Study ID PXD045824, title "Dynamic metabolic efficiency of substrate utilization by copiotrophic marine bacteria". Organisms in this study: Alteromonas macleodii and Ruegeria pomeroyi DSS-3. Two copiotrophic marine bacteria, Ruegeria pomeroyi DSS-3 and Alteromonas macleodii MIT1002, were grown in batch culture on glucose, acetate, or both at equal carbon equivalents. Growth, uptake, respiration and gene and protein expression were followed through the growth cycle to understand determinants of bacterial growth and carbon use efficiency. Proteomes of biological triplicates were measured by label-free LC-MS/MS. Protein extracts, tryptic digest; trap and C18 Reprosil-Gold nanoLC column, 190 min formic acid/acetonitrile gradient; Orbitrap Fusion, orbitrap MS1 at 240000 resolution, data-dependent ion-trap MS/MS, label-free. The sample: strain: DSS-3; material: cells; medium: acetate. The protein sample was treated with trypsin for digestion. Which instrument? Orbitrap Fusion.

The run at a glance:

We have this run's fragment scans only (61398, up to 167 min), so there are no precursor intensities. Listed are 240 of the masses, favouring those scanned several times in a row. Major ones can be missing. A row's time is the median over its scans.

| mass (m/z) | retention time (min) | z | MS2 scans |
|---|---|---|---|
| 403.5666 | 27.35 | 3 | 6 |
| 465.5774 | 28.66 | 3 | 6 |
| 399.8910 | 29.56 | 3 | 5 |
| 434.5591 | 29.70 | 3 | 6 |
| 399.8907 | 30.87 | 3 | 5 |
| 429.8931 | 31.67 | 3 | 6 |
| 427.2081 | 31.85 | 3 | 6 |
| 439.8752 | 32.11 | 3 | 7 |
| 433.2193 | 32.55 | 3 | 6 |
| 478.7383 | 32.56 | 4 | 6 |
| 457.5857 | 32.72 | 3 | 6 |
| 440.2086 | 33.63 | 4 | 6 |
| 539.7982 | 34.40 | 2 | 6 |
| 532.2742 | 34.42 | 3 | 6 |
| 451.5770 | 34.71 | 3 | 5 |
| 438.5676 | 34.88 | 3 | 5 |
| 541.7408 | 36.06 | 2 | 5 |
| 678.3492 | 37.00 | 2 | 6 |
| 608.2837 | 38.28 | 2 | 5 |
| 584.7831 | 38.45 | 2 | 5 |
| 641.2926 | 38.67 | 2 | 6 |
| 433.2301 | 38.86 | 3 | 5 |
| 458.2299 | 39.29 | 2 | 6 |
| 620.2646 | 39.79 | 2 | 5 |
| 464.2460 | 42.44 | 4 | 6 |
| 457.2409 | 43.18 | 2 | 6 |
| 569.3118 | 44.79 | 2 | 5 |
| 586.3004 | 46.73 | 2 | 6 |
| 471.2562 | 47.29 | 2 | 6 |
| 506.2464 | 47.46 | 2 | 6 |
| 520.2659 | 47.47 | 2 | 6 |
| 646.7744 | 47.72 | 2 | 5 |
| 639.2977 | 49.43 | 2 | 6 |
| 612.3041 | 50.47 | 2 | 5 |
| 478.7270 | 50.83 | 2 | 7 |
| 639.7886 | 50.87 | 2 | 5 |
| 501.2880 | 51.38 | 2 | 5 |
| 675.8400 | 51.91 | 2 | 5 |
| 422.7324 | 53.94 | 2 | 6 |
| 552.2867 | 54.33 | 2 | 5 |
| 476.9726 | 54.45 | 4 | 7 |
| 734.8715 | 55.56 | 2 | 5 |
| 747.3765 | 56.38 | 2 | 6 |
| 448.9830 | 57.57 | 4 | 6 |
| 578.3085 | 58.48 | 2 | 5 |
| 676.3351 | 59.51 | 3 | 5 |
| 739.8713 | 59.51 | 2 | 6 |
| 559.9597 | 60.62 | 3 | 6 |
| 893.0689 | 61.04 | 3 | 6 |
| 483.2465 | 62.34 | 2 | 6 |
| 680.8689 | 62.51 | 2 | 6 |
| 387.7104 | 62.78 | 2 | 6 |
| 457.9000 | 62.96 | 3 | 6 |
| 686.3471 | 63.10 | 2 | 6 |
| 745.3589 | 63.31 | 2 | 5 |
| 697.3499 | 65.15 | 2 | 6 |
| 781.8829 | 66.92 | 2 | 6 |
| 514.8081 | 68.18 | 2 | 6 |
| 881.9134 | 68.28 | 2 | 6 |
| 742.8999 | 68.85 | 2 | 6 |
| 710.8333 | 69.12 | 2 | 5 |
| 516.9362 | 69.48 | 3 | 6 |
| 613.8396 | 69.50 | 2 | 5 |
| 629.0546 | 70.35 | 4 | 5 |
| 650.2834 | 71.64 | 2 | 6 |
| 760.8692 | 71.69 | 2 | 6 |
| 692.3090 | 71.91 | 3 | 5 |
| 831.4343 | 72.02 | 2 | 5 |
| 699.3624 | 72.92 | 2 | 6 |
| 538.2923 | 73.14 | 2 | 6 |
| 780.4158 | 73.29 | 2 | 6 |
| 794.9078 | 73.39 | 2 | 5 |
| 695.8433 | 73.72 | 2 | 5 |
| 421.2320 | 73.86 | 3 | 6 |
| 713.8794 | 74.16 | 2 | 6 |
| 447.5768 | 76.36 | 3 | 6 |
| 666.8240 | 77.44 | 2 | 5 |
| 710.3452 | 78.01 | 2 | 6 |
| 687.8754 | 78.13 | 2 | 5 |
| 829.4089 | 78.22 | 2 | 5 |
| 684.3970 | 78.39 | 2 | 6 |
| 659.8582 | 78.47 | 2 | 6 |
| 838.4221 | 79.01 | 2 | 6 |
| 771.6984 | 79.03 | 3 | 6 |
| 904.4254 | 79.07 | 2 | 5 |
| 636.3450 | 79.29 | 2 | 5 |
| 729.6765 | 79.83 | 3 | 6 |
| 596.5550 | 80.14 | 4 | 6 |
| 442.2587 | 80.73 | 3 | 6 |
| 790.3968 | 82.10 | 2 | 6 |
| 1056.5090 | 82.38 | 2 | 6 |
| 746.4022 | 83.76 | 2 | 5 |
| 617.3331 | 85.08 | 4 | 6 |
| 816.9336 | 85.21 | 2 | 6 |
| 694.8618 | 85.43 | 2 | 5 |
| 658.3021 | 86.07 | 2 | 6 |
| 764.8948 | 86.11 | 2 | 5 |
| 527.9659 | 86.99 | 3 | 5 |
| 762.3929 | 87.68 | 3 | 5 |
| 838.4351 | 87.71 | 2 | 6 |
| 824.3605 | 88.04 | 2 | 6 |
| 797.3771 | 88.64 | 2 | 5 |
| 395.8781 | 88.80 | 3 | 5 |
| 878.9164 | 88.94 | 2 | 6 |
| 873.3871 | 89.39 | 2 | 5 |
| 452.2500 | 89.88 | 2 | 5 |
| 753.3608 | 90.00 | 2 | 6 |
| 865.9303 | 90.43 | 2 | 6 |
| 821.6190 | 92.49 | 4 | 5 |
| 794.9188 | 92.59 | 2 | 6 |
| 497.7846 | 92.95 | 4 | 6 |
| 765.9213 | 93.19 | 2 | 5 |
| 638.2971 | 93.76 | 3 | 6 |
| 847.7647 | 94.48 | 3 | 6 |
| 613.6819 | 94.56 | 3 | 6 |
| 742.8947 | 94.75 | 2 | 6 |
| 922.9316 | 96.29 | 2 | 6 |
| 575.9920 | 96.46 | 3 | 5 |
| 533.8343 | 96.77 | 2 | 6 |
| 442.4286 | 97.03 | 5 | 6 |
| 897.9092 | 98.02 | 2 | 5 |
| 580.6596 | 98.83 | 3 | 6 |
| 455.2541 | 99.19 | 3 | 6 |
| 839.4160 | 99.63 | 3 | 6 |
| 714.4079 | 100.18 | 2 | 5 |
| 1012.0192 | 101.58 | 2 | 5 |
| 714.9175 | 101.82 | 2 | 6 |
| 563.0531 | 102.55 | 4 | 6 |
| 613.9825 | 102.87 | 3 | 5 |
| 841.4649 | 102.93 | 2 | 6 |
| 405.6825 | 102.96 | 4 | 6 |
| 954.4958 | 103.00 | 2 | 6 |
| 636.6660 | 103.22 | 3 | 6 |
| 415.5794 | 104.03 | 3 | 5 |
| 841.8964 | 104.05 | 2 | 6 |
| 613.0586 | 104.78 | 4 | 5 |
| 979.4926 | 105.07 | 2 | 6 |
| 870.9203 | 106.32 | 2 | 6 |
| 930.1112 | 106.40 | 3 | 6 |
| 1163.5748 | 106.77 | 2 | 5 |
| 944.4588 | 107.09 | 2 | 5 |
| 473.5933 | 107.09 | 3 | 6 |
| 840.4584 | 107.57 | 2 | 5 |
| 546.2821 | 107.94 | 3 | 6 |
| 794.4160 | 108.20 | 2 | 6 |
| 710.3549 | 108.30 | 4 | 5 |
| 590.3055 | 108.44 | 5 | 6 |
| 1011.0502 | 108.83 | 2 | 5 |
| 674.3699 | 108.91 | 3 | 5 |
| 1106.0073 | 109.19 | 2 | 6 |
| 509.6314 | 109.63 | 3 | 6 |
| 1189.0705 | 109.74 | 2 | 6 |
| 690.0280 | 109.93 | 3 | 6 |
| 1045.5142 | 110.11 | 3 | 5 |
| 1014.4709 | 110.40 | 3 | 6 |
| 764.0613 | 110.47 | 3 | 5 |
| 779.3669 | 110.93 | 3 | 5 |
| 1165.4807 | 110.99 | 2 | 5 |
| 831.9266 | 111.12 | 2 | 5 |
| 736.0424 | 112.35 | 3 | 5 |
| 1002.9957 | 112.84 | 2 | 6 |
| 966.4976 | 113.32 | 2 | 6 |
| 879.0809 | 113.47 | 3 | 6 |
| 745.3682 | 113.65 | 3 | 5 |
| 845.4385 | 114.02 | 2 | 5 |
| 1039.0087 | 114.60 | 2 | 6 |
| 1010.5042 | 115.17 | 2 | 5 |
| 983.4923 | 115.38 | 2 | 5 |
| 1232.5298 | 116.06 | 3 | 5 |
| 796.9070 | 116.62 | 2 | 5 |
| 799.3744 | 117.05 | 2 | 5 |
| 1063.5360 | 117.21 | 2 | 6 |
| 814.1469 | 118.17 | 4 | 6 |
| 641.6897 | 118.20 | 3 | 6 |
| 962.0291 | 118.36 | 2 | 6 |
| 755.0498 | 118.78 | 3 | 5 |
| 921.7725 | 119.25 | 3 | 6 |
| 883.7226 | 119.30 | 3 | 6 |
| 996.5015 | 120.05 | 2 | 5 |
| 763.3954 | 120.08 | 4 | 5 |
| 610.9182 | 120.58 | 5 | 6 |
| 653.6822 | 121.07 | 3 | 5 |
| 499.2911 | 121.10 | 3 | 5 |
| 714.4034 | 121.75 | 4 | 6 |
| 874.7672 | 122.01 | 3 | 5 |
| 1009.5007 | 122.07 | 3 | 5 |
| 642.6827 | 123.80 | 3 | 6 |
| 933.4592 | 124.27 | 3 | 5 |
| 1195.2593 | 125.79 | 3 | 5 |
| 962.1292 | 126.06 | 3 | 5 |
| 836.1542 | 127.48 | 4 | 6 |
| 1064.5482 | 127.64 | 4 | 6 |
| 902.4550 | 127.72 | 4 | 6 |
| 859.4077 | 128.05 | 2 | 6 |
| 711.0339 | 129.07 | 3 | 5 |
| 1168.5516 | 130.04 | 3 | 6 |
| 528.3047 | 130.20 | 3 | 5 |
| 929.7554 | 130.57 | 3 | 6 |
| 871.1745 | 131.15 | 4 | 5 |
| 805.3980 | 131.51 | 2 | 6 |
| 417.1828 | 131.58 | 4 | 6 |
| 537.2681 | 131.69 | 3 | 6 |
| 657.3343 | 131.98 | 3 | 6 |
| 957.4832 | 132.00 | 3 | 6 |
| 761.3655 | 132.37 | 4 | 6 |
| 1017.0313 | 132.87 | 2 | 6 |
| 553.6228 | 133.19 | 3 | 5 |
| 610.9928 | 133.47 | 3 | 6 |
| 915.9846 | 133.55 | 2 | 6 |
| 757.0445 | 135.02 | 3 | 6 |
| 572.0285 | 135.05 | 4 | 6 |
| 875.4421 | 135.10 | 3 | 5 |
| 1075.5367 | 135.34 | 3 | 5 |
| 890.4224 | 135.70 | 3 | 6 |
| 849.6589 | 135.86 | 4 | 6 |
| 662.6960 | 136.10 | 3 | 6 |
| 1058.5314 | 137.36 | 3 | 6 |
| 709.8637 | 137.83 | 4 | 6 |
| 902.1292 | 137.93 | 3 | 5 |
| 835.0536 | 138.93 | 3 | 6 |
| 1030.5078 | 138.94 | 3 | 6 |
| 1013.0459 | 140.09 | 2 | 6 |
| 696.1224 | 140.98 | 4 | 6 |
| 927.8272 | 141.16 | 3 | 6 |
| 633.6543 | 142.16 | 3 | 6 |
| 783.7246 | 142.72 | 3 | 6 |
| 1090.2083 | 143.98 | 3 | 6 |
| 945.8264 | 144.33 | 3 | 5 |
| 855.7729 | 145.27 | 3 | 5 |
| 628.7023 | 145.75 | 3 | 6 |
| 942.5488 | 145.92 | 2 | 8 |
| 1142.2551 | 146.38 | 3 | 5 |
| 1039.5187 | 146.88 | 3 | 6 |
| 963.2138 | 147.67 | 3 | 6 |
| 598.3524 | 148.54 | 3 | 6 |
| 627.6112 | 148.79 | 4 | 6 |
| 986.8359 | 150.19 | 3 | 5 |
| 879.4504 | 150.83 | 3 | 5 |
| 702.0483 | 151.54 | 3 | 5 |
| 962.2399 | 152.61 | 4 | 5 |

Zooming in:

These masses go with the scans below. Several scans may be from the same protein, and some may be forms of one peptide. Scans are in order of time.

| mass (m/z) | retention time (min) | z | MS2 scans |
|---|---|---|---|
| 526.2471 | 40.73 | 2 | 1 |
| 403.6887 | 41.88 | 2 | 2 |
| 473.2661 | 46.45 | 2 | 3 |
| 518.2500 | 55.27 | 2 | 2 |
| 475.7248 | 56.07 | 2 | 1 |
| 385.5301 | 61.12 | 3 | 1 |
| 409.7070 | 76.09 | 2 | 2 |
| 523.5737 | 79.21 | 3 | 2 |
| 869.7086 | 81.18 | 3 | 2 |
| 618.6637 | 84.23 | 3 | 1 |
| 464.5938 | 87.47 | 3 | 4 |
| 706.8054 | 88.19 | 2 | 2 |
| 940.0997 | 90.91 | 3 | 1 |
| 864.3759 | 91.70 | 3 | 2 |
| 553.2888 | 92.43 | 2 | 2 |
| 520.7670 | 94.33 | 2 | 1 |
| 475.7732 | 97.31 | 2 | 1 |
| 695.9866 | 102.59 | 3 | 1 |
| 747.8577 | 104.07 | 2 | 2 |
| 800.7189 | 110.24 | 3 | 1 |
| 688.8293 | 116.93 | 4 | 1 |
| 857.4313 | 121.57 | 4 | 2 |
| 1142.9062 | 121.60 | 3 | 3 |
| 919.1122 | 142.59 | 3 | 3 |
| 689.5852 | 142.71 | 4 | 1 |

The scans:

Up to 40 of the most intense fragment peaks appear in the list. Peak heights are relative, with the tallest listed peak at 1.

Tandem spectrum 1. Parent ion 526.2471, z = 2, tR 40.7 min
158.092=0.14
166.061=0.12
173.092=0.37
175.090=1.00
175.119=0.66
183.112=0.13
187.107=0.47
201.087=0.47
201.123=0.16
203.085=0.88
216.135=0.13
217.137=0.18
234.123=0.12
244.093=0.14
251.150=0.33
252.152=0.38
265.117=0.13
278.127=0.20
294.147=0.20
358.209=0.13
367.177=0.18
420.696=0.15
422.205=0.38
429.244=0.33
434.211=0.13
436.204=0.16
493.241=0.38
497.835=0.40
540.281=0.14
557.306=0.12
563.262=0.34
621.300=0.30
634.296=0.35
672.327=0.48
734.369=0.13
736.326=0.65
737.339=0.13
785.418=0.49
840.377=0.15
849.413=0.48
Assigned peaks: y2 (294.147); y4 (422.205); y5 (493.241); y6 (621.300); y7 (736.326); y8 (849.413); b2 (203.085); y4-CH4SO (358.209); y5-CH4SO (429.244); y6-CH4SO (557.306); y7-CH4SO (672.327); a2 (175.090)
Candidates:
1. AMIDQAGAM(ox)K, probability 99%
Protein: Ornithine carbamoyltransferase (argF, Q5LUT9)

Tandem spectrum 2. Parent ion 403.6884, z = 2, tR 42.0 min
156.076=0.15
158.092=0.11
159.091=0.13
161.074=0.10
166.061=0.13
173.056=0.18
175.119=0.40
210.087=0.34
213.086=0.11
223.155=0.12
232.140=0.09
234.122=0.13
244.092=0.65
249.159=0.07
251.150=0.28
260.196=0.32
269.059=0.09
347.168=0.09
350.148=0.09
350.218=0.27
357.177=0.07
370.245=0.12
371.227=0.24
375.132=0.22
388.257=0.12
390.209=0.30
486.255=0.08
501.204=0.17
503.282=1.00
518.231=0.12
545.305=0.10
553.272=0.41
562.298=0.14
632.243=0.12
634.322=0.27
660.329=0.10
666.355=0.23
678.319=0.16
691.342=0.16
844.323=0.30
Assigned peaks: y2 (260.196); y3 (388.257); y4 (503.282); y5 (634.322); y6 (691.342); b2 (173.056); y3-H2O (370.245); y3-NH3 (371.227); y4-NH3 (486.255); int DQI (357.177); int MDQ (375.132)
Candidates:
1. DGMDQIK, probability 99%
Protein: Ribosome-recycling factor (frr, Q5LSV2)
Further peaks fit a co-eluting peptide: VLHPDMNGGDR [z=3] - y1 (175.119); y3 (347.168); b3 (350.218); y5 (518.231); b5 (562.298)

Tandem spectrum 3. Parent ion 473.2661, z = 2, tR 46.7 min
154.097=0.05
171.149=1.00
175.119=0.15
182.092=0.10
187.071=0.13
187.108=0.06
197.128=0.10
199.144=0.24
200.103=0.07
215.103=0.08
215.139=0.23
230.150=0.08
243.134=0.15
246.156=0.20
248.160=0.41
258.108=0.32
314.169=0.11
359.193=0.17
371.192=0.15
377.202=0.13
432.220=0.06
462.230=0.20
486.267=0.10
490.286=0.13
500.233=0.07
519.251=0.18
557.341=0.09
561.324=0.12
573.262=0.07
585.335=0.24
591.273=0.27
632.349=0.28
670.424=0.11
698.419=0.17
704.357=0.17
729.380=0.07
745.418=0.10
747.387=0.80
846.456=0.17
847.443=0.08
Assigned peaks: y2 (248.160); y3 (377.202); y4 (490.286); y5 (561.324); y7 (747.387); y8 (846.456); b2 (199.144); b3 (314.169); y2-H2O (230.150); y3-H2O (359.193); y7-H2O (729.380); a2 (171.149); int DA (187.071); int VD-CO (187.108); int VD (215.103); int LE-CO (215.139); int LE (243.134); int DAA (258.108); int DAAL (371.192)
Candidates:
1. VVDAALETK, probability 99%
Protein: Ribosome-recycling factor (frr, Q5LSV2)

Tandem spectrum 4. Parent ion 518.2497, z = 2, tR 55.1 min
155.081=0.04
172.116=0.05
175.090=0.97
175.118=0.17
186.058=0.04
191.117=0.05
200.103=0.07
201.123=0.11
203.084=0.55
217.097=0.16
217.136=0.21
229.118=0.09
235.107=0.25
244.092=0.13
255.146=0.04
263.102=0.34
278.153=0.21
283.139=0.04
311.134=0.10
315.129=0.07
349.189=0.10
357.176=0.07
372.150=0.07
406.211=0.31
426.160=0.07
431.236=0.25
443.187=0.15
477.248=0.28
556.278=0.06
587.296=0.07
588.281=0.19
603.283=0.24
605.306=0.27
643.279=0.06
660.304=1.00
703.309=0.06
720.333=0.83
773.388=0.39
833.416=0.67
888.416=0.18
Against scan 1, this peptide measures about 15.99 Da lighter. Recurring here: scan 1's b2. Moved by the same mass: that scan's y2 to 278.153, y4 to 406.211, y5 to 477.248, y6 to 605.306, y7 to 720.333.
Assigned peaks: y2 (278.153); y3 (349.189); y4 (406.211); y5 (477.248); y6 (605.306); y7 (720.333); y8 (833.416); b2 (203.084); y6-NH3 (588.281); y7-NH3 (703.309); a2 (175.090); int QA (200.103); int ID-CO (201.123); int ID (229.118); int DQ (244.092); int DQA (315.129); int IDQ (357.176); int DQAG (372.150)
Candidates:
1. AMIDQAGAMK, probability 99%
Protein: Ornithine carbamoyltransferase (argF, Q5LUT9)

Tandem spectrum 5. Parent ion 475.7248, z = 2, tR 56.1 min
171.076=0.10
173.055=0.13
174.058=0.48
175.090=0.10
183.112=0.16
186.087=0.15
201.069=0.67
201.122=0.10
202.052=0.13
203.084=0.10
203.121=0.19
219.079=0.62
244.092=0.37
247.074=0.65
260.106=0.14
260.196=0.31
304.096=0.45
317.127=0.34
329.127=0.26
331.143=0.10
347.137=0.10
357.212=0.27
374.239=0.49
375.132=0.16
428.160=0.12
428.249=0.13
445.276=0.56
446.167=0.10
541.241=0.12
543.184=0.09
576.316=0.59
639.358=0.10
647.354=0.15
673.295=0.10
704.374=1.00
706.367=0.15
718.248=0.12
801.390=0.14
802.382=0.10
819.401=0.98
Assigned peaks: y2 (260.196); y3 (374.239); y4 (445.276); y5 (576.316); y6 (647.354); y7 (704.374); y8 (819.401); b2 (247.074); b3 (304.096); b4 (375.132); y3-NH3 (357.212); y4-NH3 (428.249); y8-H2O (801.390); y8-NH3 (802.382); a2 (219.079); a4 (347.137); int DG (173.055); int AM-CO (175.090); int AN (186.087); int AM (203.084); int DGA (244.092); int GAM (260.106); int MAN (317.127); int GAMA (331.143)
Candidates:
1. MDGAMANLK, probability 99%
Protein: Ribosome-recycling factor (frr, Q5LSV2)

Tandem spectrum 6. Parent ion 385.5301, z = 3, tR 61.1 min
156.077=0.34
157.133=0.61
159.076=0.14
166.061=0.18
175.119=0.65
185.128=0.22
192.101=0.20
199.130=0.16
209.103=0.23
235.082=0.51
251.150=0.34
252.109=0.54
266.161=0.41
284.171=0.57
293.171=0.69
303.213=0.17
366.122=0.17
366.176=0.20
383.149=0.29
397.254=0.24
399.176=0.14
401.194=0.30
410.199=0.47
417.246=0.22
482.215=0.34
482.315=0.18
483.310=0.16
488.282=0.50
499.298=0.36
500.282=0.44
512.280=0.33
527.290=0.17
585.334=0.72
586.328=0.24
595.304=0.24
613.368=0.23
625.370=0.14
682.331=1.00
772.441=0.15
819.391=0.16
Assigned peaks: y2 (284.171); y3 (397.254); y3²⁺ (199.130); y4 (512.280); y5 (625.370); y6 (772.441); b3 (383.149); y2-H2O (266.161); b3-NH3 (366.122)
Candidates:
1. MNHFLDIHK, probability 99%
Protein: Ornithine carbamoyltransferase (argF, Q5LUT9)
Further peaks fit a co-eluting peptide: YTAHSLC(cam)FR [z=3] - y1 (175.119); y3 (482.215); y4 (595.304); y5 (682.331); y6 (819.391)

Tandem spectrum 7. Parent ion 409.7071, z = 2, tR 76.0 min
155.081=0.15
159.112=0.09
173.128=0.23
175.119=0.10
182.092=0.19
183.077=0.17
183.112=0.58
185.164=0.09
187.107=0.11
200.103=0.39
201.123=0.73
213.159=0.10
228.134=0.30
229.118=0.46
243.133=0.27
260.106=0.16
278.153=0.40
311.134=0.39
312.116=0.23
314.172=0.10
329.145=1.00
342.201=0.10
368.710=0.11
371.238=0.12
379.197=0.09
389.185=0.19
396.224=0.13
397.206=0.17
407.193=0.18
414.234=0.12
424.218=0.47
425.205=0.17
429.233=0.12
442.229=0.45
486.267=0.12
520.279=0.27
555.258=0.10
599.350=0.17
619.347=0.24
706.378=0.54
Assigned peaks: b2 (200.103); b3 (329.145); b4 (442.229); y2-H2O (228.134); y2-NH3 (229.118); b2-H2O (182.092); b2-NH3 (183.077); b3-H2O (311.134); b3-NH3 (312.116); b4-H2O (424.218); b4-NH3 (425.205); b5-H2O (555.258); a4 (414.234); int AEI (314.172)
Candidates:
1. QAEIMQV, probability 95%
Protein: Ribosome-recycling factor (frr, Q5LSV2)
Further peaks fit a co-eluting peptide: LSVLEMK [z=2] - b2 (201.123); y2 (278.153); y3 (407.193); y4 (520.279); y5 (619.347); y6 (706.378)

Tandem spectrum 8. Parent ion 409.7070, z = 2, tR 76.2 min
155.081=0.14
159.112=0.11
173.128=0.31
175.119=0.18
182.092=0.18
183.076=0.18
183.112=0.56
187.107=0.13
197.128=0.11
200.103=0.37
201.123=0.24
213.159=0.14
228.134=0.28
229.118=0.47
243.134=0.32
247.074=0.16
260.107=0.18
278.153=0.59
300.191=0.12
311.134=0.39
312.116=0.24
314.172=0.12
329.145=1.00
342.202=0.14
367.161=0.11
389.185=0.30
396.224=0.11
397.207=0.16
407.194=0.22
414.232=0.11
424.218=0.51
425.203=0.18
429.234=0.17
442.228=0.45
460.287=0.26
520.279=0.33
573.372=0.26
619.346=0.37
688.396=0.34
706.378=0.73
The same precursor as scan 7 and at about the same time. The peaks in common include scan 7's b2, b3 and b4.
Assigned peaks: b2 (200.103); b3 (329.145); b4 (442.228); y2-H2O (228.134); y2-NH3 (229.118); b2-H2O (182.092); b2-NH3 (183.076); b3-H2O (311.134); b3-NH3 (312.116); b4-H2O (424.218); b4-NH3 (425.203); a4 (414.232); int AEI (314.172)
Candidates:
1. QAEIMQV, probability 85%
Protein: Ribosome-recycling factor (frr, Q5LSV2)
Further peaks fit a co-eluting peptide: LSVLEMK [z=2] - b2 (201.123); y2 (278.153); b3 (300.191); y3 (407.194); y4 (520.279); y5 (619.346); y6 (706.378)

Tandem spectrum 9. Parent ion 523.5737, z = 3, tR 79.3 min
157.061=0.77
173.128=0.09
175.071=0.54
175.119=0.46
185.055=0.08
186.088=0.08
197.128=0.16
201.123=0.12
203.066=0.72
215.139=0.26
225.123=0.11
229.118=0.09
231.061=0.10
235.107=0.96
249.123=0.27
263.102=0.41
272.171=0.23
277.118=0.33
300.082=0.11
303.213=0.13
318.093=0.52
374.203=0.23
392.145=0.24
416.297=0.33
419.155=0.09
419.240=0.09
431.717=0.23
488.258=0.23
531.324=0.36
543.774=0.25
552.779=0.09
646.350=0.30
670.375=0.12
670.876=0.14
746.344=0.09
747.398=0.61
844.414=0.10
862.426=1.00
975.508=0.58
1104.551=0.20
Assigned peaks: y1 (175.119); y2 (303.213); y3 (416.297); y4 (531.324); y5 (646.350); y6 (747.398); y6²⁺ (374.203); y7 (862.426); y7²⁺ (431.717); y8 (975.508); y8²⁺ (488.258); y9 (1104.551); y9²⁺ (552.779); b2 (203.066); b3 (318.093); y7-H2O (844.414); y9-H2O²⁺ (543.774); b2-H2O (185.055); b3-H2O (300.082); a2 (175.071); int LD-CO (201.123); int LD (229.118); int DD (231.061); int DF-CO (235.107); int FE-CO (249.123); int DF (263.102); int FE (277.118); int DFE (392.145)
Candidates:
1. SDDFELDTDDLKR, probability 99%
Protein: Ribosome-recycling factor (frr, Q5LSV2)

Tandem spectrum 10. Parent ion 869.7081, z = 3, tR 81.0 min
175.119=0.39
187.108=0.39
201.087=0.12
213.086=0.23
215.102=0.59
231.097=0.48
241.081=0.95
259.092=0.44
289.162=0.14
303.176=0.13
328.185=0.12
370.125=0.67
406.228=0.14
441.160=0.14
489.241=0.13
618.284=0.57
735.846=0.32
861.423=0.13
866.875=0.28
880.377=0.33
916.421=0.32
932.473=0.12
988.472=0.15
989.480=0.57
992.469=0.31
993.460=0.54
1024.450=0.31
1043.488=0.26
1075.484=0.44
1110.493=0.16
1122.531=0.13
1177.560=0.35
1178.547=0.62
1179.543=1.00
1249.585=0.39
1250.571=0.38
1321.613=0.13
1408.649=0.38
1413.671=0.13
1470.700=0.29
Assigned peaks: y1 (175.119); y2 (289.162); y4 (489.241); y5 (618.284); y7 (880.377); y8 (993.460); y12 (1413.671); y13 (1470.700); y13²⁺ (735.846); y15²⁺ (866.875); y16²⁺ (916.421); y18²⁺ (1024.450); y20²⁺ (1110.493); b2 (259.092); b2-H2O (241.081); b3-H2O (370.125); b4-H2O (441.160); a2 (231.097); int SV (187.108); int EA (201.087)
Candidates:
1. EEEATSEVM(ox)DGPHSVIFDEAENR, probability 99%
Protein: Ornithine carbamoyltransferase (argF, Q5LUT9)

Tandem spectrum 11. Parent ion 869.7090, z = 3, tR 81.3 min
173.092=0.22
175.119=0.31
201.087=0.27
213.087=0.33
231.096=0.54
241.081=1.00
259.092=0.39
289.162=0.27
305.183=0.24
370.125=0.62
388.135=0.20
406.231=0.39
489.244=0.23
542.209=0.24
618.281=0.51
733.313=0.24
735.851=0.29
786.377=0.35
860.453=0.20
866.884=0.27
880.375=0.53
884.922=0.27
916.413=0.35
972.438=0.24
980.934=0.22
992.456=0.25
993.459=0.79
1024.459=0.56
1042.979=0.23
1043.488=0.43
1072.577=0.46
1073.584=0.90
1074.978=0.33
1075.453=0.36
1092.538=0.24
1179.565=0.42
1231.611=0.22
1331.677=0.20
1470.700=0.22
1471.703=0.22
The same precursor as scan 10 and at about the same time. Shared peaks include that scan's y5, y7, y8, y13, y13²⁺, y15²⁺, y16²⁺ and y18²⁺.
Assigned peaks: y1 (175.119); y2 (289.162); y4 (489.244); y5 (618.281); y6 (733.313); y7 (880.375); y8 (993.459); y9 (1092.538); y10 (1179.565); y13 (1470.700); y13²⁺ (735.851); y15²⁺ (866.884); y16²⁺ (916.413); y17²⁺ (980.934); y18²⁺ (1024.459); y19²⁺ (1074.978); b2 (259.092); b3 (388.135); y17-NH3²⁺ (972.438); y18-CH4SO²⁺ (992.456); y19-CH4SO²⁺ (1042.979); b2-H2O (241.081); b3-H2O (370.125); b5-H2O (542.209); a2 (231.096); int AT (173.092); int EA (201.087); y19-CH4SO²⁺ M+1 (1043.488); y13 M+1 (1471.703)
Candidates:
1. EEEATSEVM(ox)DGPHSVIFDEAENR, probability 99%
Protein: Ornithine carbamoyltransferase (argF, Q5LUT9)

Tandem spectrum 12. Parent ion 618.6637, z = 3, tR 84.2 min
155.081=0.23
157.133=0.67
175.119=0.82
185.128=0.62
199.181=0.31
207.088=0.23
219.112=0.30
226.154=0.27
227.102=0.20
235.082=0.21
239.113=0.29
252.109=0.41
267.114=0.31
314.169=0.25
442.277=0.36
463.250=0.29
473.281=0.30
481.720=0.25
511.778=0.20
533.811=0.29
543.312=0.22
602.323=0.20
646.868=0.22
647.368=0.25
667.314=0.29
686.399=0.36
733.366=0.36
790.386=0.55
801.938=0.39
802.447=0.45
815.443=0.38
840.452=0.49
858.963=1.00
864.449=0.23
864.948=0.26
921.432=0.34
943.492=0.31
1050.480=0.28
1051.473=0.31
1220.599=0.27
Assigned peaks: y1 (175.119); y6 (733.366); y10 (1220.599); y13²⁺ (801.938); y14²⁺ (858.963); b2 (252.109); b8²⁺ (511.778); b14²⁺ (840.452); b2-NH3 (235.082); int AEL (314.169); y13²⁺ M+1 (802.447)
Candidates:
1. HNLLRPYQVNAELMR, probability 90%
Protein: Ornithine carbamoyltransferase (argF, Q5LUT9)

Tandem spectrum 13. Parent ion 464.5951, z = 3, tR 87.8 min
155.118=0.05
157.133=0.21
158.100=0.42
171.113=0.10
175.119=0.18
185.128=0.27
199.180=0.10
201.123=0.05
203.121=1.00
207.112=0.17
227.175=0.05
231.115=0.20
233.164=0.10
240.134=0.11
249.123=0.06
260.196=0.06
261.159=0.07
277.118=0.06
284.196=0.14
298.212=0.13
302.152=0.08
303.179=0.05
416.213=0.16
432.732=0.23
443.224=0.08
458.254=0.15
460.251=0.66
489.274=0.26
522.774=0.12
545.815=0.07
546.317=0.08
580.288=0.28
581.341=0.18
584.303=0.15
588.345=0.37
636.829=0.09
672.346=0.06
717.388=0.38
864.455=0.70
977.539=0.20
Assigned peaks: y1 (175.119); y4 (460.251); y5 (588.345); y6 (717.388); y7 (864.455); y7²⁺ (432.732); y8 (977.539); y8²⁺ (489.274); y9²⁺ (545.815); b2 (231.115); b3 (302.152); y4-NH3 (443.224); b8-NH3²⁺ (458.254); a2 (203.121); int AL-CO (157.133); int VA (171.113); int AL (185.128); int LI-CO (199.180); int LI (227.175); int IF-CO (233.164); int FE-CO (249.123); int IF (261.159); int FE (277.118); int VAL (284.196); int ALI (298.212); y9²⁺ M+1 (546.317)
Candidates:
1. MVALIFEKPSTR, probability 99%
Protein: Ornithine carbamoyltransferase (argF, Q5LUT9)

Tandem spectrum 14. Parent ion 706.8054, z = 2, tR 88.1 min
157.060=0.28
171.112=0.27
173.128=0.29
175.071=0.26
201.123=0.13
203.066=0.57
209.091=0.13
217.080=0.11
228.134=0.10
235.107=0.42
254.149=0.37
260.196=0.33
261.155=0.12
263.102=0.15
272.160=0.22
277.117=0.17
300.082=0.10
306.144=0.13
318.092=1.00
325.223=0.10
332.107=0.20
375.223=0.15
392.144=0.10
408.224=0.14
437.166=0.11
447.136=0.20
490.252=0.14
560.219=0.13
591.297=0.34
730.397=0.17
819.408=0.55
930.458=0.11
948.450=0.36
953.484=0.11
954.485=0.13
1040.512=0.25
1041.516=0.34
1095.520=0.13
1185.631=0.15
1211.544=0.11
Against scan 9, this peptide measures about 156.10 Da lighter. Shared peaks include that scan's b2 and b3. Moved by the same mass: scan 9's y3 to 260.196 (y2 here), y4 to 375.223 (y3 here), y5 to 490.252 (y4 here), y6 to 591.297 (y5 here), y8 to 819.408 (y7 here).
Assigned peaks: y2 (260.196); y3 (375.223); y4 (490.252); y5 (591.297); y7 (819.408); y8 (948.450); y9 (1095.520); b2 (203.066); b3 (318.092); b3-H2O (300.082); a2 (175.071); int DT (217.080); int DF-CO (235.107); int DF (263.102); int FE (277.117); int DTD (332.107); int DFE (392.144); int DTDD (447.136)
Candidates:
1. SDDFELDTDDLK, probability 99%
Protein: Ribosome-recycling factor (frr, Q5LSV2)
Further peaks fit a co-eluting peptide: VATVSGFNVQFNK [z=2] - b2 (171.112); y2 (261.155); b3 (272.160); y3 (408.224); y8 (953.484); y9 (1040.512)

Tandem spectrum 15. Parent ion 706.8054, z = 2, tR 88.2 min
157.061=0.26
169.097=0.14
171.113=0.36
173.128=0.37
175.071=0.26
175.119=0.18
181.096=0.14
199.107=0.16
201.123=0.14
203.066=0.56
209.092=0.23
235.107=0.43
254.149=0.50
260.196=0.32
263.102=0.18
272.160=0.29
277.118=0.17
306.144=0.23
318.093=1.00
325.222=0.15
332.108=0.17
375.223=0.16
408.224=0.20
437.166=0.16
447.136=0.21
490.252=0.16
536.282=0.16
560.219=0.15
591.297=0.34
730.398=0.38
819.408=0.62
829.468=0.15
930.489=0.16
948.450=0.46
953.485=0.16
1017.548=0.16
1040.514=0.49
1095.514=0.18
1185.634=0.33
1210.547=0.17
The same precursor as scan 14 and at about the same time. Recurring here: scan 14's b3, y2, y3, y4, y5, y7, y8 and y9.
Assigned peaks: y2 (260.196); y3 (375.223); y4 (490.252); y5 (591.297); y7 (819.408); y8 (948.450); y9 (1095.514); y10 (1210.547); b2 (203.066); b3 (318.093); a2 (175.071); int DTD (332.108); int DTDD (447.136)
Candidates:
1. SDDFELDTDDLK, probability 99%
Protein: Ribosome-recycling factor (frr, Q5LSV2)
Further peaks fit a co-eluting peptide: VATVSGFNVQFNK [z=2] - b2 (171.113); b3 (272.160); y3 (408.224); y4 (536.282); y8 (953.485); y9 (1040.514)

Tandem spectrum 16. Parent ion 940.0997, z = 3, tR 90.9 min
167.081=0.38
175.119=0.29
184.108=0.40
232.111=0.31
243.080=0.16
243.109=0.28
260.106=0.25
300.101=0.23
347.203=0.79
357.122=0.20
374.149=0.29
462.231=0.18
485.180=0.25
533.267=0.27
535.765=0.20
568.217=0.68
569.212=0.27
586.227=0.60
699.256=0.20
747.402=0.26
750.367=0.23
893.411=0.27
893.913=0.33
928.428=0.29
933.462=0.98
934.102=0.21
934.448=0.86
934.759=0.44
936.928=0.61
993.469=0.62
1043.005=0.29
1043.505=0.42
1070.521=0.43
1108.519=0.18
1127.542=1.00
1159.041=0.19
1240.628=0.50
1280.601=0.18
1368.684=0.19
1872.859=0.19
Assigned peaks: y1 (175.119); y3 (347.203); y4 (462.231); y5 (533.267); y7 (747.402); y9 (933.462); y10 (1070.521); y10²⁺ (535.765); y11 (1127.542); y12 (1240.628); y13 (1368.684); y14²⁺ (750.367); y17²⁺ (893.411); y18 (1872.859); y18²⁺ (936.928); y19²⁺ (993.469); y20²⁺ (1043.005); y21²⁺ (1108.519); y22²⁺ (1159.041); b2 (260.106); b4 (374.149); b2-NH3 (243.080); b3-NH3 (300.101); b4-NH3 (357.122); b5-NH3 (485.180); b6-NH3 (586.227); a2 (232.111); parent-H2O³⁺ (934.102); int GGQ (243.109); y17²⁺ M+1 (893.913); y20²⁺ M+1 (1043.505)
Candidates:
1. QMGGQTMVLSGNDMQLGHGETIADTAR, probability 99%
Protein: Ornithine carbamoyltransferase (argF, Q5LUT9)

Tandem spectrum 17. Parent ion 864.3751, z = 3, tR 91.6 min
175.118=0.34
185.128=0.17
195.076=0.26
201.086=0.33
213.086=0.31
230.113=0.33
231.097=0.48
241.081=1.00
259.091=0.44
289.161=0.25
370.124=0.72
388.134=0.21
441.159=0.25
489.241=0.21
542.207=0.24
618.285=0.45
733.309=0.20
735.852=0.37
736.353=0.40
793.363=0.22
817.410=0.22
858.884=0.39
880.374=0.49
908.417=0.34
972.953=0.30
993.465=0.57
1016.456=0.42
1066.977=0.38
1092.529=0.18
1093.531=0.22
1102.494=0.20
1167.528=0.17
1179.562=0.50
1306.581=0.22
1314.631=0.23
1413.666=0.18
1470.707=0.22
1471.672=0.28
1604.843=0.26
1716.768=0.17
Against scan 10, the neutral mass is about 16.00 Da lighter. The peaks in common include that scan's y1, y2, y4, y5, y7, y8, y12 and y13²⁺. Shifted by that mass, divided by the ion's charge: scan 10's y15²⁺ to 858.884, y16²⁺ to 908.417, y18²⁺ to 1016.456, y20²⁺ to 1102.494.
Assigned peaks: y1 (175.118); y2 (289.161); y4 (489.241); y5 (618.285); y6 (733.309); y7 (880.374); y8 (993.465); y9 (1092.529); y10 (1179.562); y12 (1413.666); y13²⁺ (735.852); y14²⁺ (793.363); y15 (1716.768); y15²⁺ (858.884); y16²⁺ (908.417); y18²⁺ (1016.456); y19²⁺ (1066.977); y20²⁺ (1102.494); b2 (259.091); b3 (388.134); b2-H2O (241.081); b3-H2O (370.124); b4-H2O (441.159); b5-H2O (542.207); a2 (231.097); int EA (201.086); y13²⁺ M+1 (736.353); y9 M+1 (1093.531)
Candidates:
1. EEEATSEVMDGPHSVIFDEAENR, probability 99%
Protein: Ornithine carbamoyltransferase (argF, Q5LUT9)

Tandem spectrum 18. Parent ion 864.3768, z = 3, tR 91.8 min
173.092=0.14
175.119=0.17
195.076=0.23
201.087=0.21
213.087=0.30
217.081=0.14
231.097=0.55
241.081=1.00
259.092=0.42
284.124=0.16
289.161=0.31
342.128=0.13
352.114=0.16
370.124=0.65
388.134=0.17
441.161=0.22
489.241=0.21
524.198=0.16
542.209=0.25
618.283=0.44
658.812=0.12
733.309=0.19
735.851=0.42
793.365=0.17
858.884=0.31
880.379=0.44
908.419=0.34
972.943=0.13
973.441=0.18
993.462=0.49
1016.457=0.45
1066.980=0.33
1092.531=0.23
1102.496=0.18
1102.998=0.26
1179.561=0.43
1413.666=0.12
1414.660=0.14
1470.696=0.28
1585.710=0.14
The same precursor as scan 17 and at about the same time. Shared peaks include that scan's y12, y13²⁺, y14²⁺, y15²⁺, y16²⁺, y18²⁺, y19²⁺ and y20²⁺.
Assigned peaks: y1 (175.119); y2 (289.161); y4 (489.241); y5 (618.283); y6 (733.309); y7 (880.379); y8 (993.462); y9 (1092.531); y10 (1179.561); y11²⁺ (658.812); y12 (1413.666); y13 (1470.696); y13²⁺ (735.851); y14 (1585.710); y14²⁺ (793.365); y15²⁺ (858.884); y16²⁺ (908.419); y17²⁺ (972.943); y18²⁺ (1016.457); y19²⁺ (1066.980); y20²⁺ (1102.496); b2 (259.092); b3 (388.134); b2-H2O (241.081); b3-H2O (370.124); b4-H2O (441.161); b5-H2O (542.209); a2 (231.097); int AT (173.092); int EA (201.087); int SE (217.081); y17²⁺ M+1 (973.441); y20²⁺ M+1 (1102.998); y12 M+1 (1414.660)
Candidates:
1. EEEATSEVMDGPHSVIFDEAENR, probability 99%
Protein: Ornithine carbamoyltransferase (argF, Q5LUT9)

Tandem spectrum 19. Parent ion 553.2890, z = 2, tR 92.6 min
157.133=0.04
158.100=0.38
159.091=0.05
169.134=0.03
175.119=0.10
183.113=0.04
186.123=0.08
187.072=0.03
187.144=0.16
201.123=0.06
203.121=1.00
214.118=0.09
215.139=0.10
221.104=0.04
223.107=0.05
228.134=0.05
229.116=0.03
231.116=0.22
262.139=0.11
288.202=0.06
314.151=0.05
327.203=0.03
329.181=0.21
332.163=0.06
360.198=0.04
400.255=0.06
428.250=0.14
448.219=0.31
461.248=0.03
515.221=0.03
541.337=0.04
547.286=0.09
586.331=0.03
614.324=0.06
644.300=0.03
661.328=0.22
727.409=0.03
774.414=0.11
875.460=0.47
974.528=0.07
Assigned peaks: y2 (262.139); y3 (448.219); y4 (547.286); y5 (661.328); y6 (774.414); y7 (875.460); y8 (974.528); b2 (231.116); b3 (332.163); y5-NH3 (644.300); b3-H2O (314.151); a2 (203.121); int VT-H2O (183.113); int NV-CO (186.123); int TI-CO (187.144); int VT (201.123); int NV (214.118); int TI (215.139); int IN (228.134); int INV (327.203); int TIN (329.181); int VTIN (428.250); int NVWD (515.221); immonium W (159.091)
Candidates:
1. MVTINVWDK, probability 99%
Protein: Ribosome-recycling factor (frr, Q5LSV2)

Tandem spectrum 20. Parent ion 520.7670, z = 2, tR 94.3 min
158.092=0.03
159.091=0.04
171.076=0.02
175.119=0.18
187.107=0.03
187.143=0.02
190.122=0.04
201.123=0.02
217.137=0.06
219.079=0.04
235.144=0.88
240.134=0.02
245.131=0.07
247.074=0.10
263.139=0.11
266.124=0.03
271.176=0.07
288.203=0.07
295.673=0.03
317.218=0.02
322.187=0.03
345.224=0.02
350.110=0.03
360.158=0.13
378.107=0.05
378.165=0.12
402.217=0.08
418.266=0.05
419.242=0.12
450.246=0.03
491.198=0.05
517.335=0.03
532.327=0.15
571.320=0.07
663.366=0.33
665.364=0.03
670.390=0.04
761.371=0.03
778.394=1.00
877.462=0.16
Assigned peaks: y1 (175.119); y2 (288.203); y3 (419.242); y4 (532.327); y5 (663.366); y6 (778.394); y7 (877.462); b2 (263.139); b3 (378.165); y1-NH3 (158.092); y2-NH3 (271.176); y3-NH3 (402.217); y6-NH3 (761.371); b2-H2O (245.131); b3-H2O (360.158); b4-H2O (491.198); a2 (235.144); int DM-CO (219.079); int DM (247.074)
Candidates:
1. YVDMIMIR, probability 99%
Protein: Ornithine carbamoyltransferase (argF, Q5LUT9)

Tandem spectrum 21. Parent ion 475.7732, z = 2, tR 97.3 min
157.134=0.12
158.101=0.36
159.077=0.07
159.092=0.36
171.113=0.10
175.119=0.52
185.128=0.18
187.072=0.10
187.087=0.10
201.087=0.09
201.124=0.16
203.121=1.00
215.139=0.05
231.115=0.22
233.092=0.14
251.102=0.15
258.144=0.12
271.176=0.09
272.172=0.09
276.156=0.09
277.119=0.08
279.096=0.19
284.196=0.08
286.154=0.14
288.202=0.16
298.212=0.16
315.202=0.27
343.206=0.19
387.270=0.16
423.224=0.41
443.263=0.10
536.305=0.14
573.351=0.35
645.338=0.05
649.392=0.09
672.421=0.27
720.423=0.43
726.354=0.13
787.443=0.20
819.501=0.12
Compared with scan 13, the neutral mass is about 441.23 Da lighter. Shared peaks include that scan's b2. Moved by the same mass: that scan's y6 to 276.156 (y2 here), y7 to 423.224 (y3 here), y8 to 536.305 (y4 here).
Assigned peaks: y2 (276.156); y3 (423.224); y4 (536.305); y5 (649.392); y6 (720.423); y7 (819.501); b2 (231.115); y2-H2O (258.144); a2 (203.121); int VAL (284.196); int ALI (298.212)
Candidates:
1. MVALIFEK, probability 99%
Protein: Ornithine carbamoyltransferase (argF, Q5LUT9)

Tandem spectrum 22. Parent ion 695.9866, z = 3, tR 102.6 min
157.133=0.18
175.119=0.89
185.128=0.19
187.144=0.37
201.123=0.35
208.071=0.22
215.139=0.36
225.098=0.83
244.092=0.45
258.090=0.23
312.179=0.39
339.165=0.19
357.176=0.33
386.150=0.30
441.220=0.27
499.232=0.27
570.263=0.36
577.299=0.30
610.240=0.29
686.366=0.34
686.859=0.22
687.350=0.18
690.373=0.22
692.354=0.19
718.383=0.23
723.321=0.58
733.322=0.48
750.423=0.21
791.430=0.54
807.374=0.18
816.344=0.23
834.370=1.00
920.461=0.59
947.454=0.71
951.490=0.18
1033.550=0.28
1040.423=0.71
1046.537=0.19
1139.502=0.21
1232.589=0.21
Assigned peaks: y1 (175.119); y2 (312.179); y3 (441.220); y4 (570.263); y5 (733.322); y6 (834.370); y7 (947.454); y8 (1046.537); y10 (1232.589); b2 (225.098); b5 (610.240); b6 (723.321); b9 (1040.423); b10 (1139.502); int LT-CO (187.144); int LT (215.139); int PC(cam) (258.090); int PC(cam)Q (386.150); int PC(cam)QI (499.232)
Candidates:
1. SHPC(cam)QIMADVLTYEEHR, probability 99%
Protein: Ornithine carbamoyltransferase (argF, Q5LUT9)

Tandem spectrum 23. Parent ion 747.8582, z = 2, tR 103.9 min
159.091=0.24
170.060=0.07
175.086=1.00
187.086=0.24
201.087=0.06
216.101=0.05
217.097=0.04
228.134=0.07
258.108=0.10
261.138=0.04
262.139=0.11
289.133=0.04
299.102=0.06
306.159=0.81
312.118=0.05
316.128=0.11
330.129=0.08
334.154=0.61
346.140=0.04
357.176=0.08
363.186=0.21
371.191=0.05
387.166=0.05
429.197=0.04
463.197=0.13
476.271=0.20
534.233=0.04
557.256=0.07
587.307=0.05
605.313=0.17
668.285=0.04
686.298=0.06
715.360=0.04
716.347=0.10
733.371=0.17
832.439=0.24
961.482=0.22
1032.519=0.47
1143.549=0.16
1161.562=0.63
Assigned peaks: y2 (262.139); y3 (363.186); y4 (476.271); y5 (605.313); y6 (733.371); y7 (832.439); y8 (961.482); y9 (1032.519); y10 (1161.562); b2 (334.154); b3 (463.197); b4 (534.233); y5-H2O (587.307); y6-H2O (715.360); y6-NH3 (716.347); y10-H2O (1143.549); a2 (306.159); int EA (201.087); int VQ (228.134); int QE (258.108); int EAE-H2O (312.118); int WE (316.128); int EAE (330.129); int EVQ (357.176); int QEL (371.191); int WEA (387.166); int EAEV (429.197); immonium W (159.091)
Candidates:
1. FWEAEVQELTDK, probability 99%
Protein: Ribosome-recycling factor (frr, Q5LSV2)

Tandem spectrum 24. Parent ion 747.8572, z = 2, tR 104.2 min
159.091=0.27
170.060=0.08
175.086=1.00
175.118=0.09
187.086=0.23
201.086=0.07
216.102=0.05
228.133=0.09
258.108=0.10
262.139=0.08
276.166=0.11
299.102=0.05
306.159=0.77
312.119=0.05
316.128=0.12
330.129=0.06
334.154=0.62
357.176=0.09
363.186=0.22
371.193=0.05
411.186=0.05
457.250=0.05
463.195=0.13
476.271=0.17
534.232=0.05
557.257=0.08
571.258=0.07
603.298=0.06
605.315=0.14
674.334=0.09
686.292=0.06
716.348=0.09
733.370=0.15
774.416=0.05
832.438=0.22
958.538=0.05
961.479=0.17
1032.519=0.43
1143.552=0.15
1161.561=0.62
The same precursor as scan 23 and at about the same time. Recurring here: scan 23's y3, y4, y5, y6, y7, y8, y9 and y10.
Assigned peaks: y2 (262.139); y3 (363.186); y4 (476.271); y5 (605.315); y6 (733.370); y7 (832.438); y8 (961.479); y9 (1032.519); y10 (1161.561); b2 (334.154); b3 (463.195); b4 (534.232); y6-NH3 (716.348); y10-H2O (1143.552); a2 (306.159); int EA (201.086); int VQ (228.133); int QE (258.108); int EAE-H2O (312.119); int WE (316.128); int EAE (330.129); int EVQ (357.176); int QEL (371.193); immonium W (159.091)
Candidates:
1. FWEAEVQELTDK, probability 99%
Protein: Ribosome-recycling factor (frr, Q5LSV2)

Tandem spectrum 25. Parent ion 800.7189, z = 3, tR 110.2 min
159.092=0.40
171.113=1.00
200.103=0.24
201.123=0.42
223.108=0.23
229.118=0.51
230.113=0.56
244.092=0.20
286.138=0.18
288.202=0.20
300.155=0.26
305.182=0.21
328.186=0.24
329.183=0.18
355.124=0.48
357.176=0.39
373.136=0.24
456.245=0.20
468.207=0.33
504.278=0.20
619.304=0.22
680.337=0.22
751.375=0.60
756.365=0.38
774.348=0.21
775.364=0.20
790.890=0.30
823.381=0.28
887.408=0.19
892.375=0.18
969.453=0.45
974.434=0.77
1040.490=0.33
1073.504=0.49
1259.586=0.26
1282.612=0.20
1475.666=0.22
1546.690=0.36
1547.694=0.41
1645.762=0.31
Assigned peaks: y3 (305.182); y5 (504.278); y6 (619.304); y7 (756.365); y8 (887.408); y9 (974.434); y10 (1073.504); y11 (1259.586); y13 (1475.666); y14 (1546.690); y15 (1645.762); y15²⁺ (823.381); b2 (171.113); b3 (300.155); b4 (357.176); y2-NH3 (201.123); a4 (329.183); int AQ (200.103); int VE (229.118); int GAD (244.092); int VEG (286.138); int DLV (328.186); int EGAD (373.136); immonium W (159.092); y14 M+1 (1547.694)
Candidates:
1. AVEGADLVVADTWVSMHDAQSAK, probability 99%
Protein: Ornithine carbamoyltransferase (argF, Q5LUT9)
Further peaks fit a co-eluting peptide: ALHATADAPYSYEDIGAAVELAGHEASAGGQR [z=4] - b7 (680.337); b8 (751.375); y8 (775.364); y10 (969.453); y11 (1040.490); y13 (1282.612)

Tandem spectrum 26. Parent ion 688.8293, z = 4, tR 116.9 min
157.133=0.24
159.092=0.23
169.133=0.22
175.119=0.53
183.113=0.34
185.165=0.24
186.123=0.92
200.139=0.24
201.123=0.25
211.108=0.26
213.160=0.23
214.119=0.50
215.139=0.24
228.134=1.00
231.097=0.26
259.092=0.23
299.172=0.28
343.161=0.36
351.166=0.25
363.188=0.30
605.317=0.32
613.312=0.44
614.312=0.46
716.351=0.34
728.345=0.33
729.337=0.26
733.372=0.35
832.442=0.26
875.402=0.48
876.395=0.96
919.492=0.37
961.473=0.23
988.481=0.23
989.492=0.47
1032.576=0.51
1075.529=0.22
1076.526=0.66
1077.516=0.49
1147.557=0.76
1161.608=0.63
Against scan 23, the neutral mass is about 1257.59 Da heavier. The peaks in common include scan 23's y3, y5, y6, y7 and y8.
Assigned peaks: y3 (363.188); y5 (605.317); y6 (733.372); y7 (832.442); y8 (961.473); b2 (200.139); y6-NH3 (716.351); b2-NH3 (183.113); immonium W (159.092)
Candidates:
1. AKADGISEDDQKFWEAEVQELTDK, probability 90%
Protein: Ribosome-recycling factor (frr, Q5LSV2)

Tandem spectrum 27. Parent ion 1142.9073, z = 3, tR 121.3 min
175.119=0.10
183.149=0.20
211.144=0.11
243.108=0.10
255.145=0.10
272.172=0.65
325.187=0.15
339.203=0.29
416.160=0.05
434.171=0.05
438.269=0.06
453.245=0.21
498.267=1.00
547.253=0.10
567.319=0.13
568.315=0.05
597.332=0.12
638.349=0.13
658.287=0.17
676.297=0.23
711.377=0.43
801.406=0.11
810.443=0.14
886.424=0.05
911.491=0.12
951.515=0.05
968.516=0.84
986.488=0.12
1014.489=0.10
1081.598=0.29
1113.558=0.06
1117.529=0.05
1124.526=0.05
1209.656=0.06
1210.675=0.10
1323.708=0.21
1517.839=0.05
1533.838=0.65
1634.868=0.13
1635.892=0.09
Assigned peaks: y1 (175.119); y2 (272.172); y4 (498.267); y5 (597.332); y6 (711.377); y7 (810.443); y8 (911.491); y9 (968.516); y10 (1081.598); y11 (1209.656); y12 (1323.708); y14 (1533.838); y15 (1634.868); b5 (434.171); b6 (547.253); b7 (676.297); b9 (886.424); b10 (1014.489); b11 (1113.558); y2-NH3 (255.145); b5-H2O (416.160); b7-H2O (658.287); int PI-CO (183.149); int PI (211.144); int NQ (243.108); int PIN (325.187); int PIQ (339.203); int PIQV (438.269); int PINQ (453.245); int PIQVEA (638.349)
Candidates:
1. ASGSMLEPIQVEAYGQMTPINQIGTVNVPEPR, probability 99%
Protein: Ribosome-recycling factor (frr, Q5LSV2)

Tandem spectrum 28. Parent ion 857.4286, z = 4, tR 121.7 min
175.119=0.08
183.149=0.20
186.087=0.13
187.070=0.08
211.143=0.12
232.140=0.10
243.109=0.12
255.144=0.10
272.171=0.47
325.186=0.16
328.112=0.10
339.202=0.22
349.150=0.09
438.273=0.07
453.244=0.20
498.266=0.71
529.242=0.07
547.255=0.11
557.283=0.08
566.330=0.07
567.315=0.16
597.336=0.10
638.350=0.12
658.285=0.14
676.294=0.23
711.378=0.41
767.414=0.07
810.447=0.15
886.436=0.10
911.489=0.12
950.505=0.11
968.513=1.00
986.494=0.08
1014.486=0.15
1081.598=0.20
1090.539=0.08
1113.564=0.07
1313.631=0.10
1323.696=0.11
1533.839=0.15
Same neutral mass as scan 27, at another charge and at about the same time. The peaks in common include scan 27's y5, y6, y7, y8, y9, y10, y12 and y14.
Assigned peaks: y1 (175.119); y2 (272.171); y4 (498.266); y5 (597.336); y6 (711.378); y7 (810.447); y8 (911.489); y9 (968.513); y10 (1081.598); y12 (1323.696); y14 (1533.839); y14²⁺ (767.414); b6 (547.255); b7 (676.294); b9 (886.436); b10 (1014.486); b11 (1113.564); b13 (1313.631); y2-NH3 (255.144); y9-H2O (950.505); b6-H2O (529.242); b7-H2O (658.285); a10 (986.494); int PI-CO (183.149); int GQ (186.087); int PI (211.143); int NQ (243.109); int PIN (325.186); int PIQ (339.202); int YGQ (349.150); int PIQV (438.273); int PINQ (453.244); int PINQI (566.330); int PIQVE (567.315); int PIQVEA (638.350)
Candidates:
1. ASGSMLEPIQVEAYGQMTPINQIGTVNVPEPR, probability 99%
Protein: Ribosome-recycling factor (frr, Q5LSV2)

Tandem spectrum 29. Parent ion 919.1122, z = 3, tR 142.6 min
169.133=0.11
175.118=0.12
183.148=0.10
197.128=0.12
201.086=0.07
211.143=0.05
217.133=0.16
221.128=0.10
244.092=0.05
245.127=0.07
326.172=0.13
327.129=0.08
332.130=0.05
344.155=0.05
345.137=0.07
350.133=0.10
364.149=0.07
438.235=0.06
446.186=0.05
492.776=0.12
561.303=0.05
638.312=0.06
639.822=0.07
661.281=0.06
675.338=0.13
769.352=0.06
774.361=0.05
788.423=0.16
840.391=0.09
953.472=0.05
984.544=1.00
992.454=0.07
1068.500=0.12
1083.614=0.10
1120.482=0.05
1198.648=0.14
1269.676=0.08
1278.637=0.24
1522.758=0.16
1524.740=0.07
Assigned peaks: y1 (175.118); y5 (561.303); y6 (675.338); y7 (788.423); y9 (984.544); y9²⁺ (492.776); y10 (1083.614); y11 (1198.648); y12 (1269.676); b3 (364.149); b9 (992.454); b6-H2O (661.281); b7-H2O (774.361); a2 (221.128); int VP-CO (169.133); int VP (197.128); int AE (201.086); int YAD (350.133)
Candidates:
1. TFDESVLAEMAEYADVPVINGLTDR, probability 90%
Protein: Ornithine carbamoyltransferase (argF, Q5LUT9)
Further peaks fit a co-eluting peptide: QSQISMTTQDLPFPIDLAMAESGFK [z=3] - b3 (344.155); y4 (438.235); y6 (638.312); y7 (769.352); y8 (840.391); y9 (953.472); y10 (1068.500); y12 (1278.637); y14 (1522.758)

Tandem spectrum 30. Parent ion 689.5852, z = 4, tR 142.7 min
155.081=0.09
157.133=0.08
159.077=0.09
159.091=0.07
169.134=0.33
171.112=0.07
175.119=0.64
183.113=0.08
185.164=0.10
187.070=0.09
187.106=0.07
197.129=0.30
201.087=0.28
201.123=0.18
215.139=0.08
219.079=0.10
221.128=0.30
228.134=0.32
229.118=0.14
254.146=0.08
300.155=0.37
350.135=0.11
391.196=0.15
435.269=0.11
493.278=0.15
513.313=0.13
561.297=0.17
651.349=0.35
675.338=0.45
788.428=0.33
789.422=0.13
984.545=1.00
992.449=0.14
Same neutral mass as scan 29, in a different charge state and at about the same time. Shared peaks include scan 29's b9, y1, y5, y6, y7 and y9.
Assigned peaks: y1 (175.119); y3 (391.196); y5 (561.297); y6 (675.338); y7 (788.428); y9 (984.545); b9 (992.449); a2 (221.128); int AD-CO (159.077); int VP-CO (169.134); int GL (171.112); int AD (187.070); int SV (187.106); int VP (197.129); int AE (201.087); int LT (215.139); int IN (228.134); int YAD (350.135)
Candidates:
1. TFDESVLAEMAEYADVPVINGLTDR, probability 90%
Protein: Ornithine carbamoyltransferase (argF, Q5LUT9)

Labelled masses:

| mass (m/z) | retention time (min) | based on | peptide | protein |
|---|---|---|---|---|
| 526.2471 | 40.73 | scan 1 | AMIDQAGAM(ox)K | argF |
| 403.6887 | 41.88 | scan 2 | DGMDQIK | frr |
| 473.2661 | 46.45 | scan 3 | VVDAALETK | frr |
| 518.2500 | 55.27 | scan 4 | AMIDQAGAMK | argF |
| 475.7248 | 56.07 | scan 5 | MDGAMANLK | frr |
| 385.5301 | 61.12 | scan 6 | MNHFLDIHK | argF |
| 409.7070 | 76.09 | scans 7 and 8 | QAEIMQV | frr |
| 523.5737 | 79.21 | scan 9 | SDDFELDTDDLKR | frr |
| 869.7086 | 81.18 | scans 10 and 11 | EEEATSEVM(ox)DGPHSVIFDEAENR | argF |
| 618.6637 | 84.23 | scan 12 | HNLLRPYQVNAELMR | argF |
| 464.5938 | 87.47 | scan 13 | MVALIFEKPSTR | argF |
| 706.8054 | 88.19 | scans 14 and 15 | SDDFELDTDDLK | frr |
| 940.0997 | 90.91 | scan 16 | QMGGQTMVLSGNDMQLGHGETIADTAR | argF |
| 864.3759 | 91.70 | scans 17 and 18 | EEEATSEVMDGPHSVIFDEAENR | argF |
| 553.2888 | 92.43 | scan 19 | MVTINVWDK | frr |
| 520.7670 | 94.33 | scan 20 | YVDMIMIR | argF |
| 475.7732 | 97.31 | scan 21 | MVALIFEK | argF |
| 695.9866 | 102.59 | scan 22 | SHPC(cam)QIMADVLTYEEHR | argF |
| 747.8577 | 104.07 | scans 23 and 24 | FWEAEVQELTDK | frr |
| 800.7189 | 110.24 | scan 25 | AVEGADLVVADTWVSMHDAQSAK | argF |
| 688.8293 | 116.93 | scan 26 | AKADGISEDDQKFWEAEVQELTDK | frr |
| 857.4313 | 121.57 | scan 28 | ASGSMLEPIQVEAYGQMTPINQIGTVNVPEPR | frr |
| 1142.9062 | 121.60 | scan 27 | ASGSMLEPIQVEAYGQMTPINQIGTVNVPEPR | frr |
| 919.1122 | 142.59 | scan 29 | TFDESVLAEMAEYADVPVINGLTDR | argF |
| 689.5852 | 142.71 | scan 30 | TFDESVLAEMAEYADVPVINGLTDR | argF |

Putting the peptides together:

- Scans 1, 4, 6, 10, 11, 12, 13, 16, 17, 18, 20, 21, 22, 25, 29 and 30: 11 peptides of Ornithine carbamoyltransferase (argF, Q5LUT9). These scans cover residues 1-9, 17-26, 47-58, 69-95, 100-149, 215-237, 241-255 and 272-294 of its 308 residues.
- Scans 2, 3, 5, 7, 8, 9, 14, 15, 19, 23, 24, 26, 27 and 28: 10 peptides of Ribosome-recycling factor (frr, Q5LSV2). These scans cover residues 2-14, 16-24, 35-75, 137-143, 145-168 and 172-187 of its 187 residues.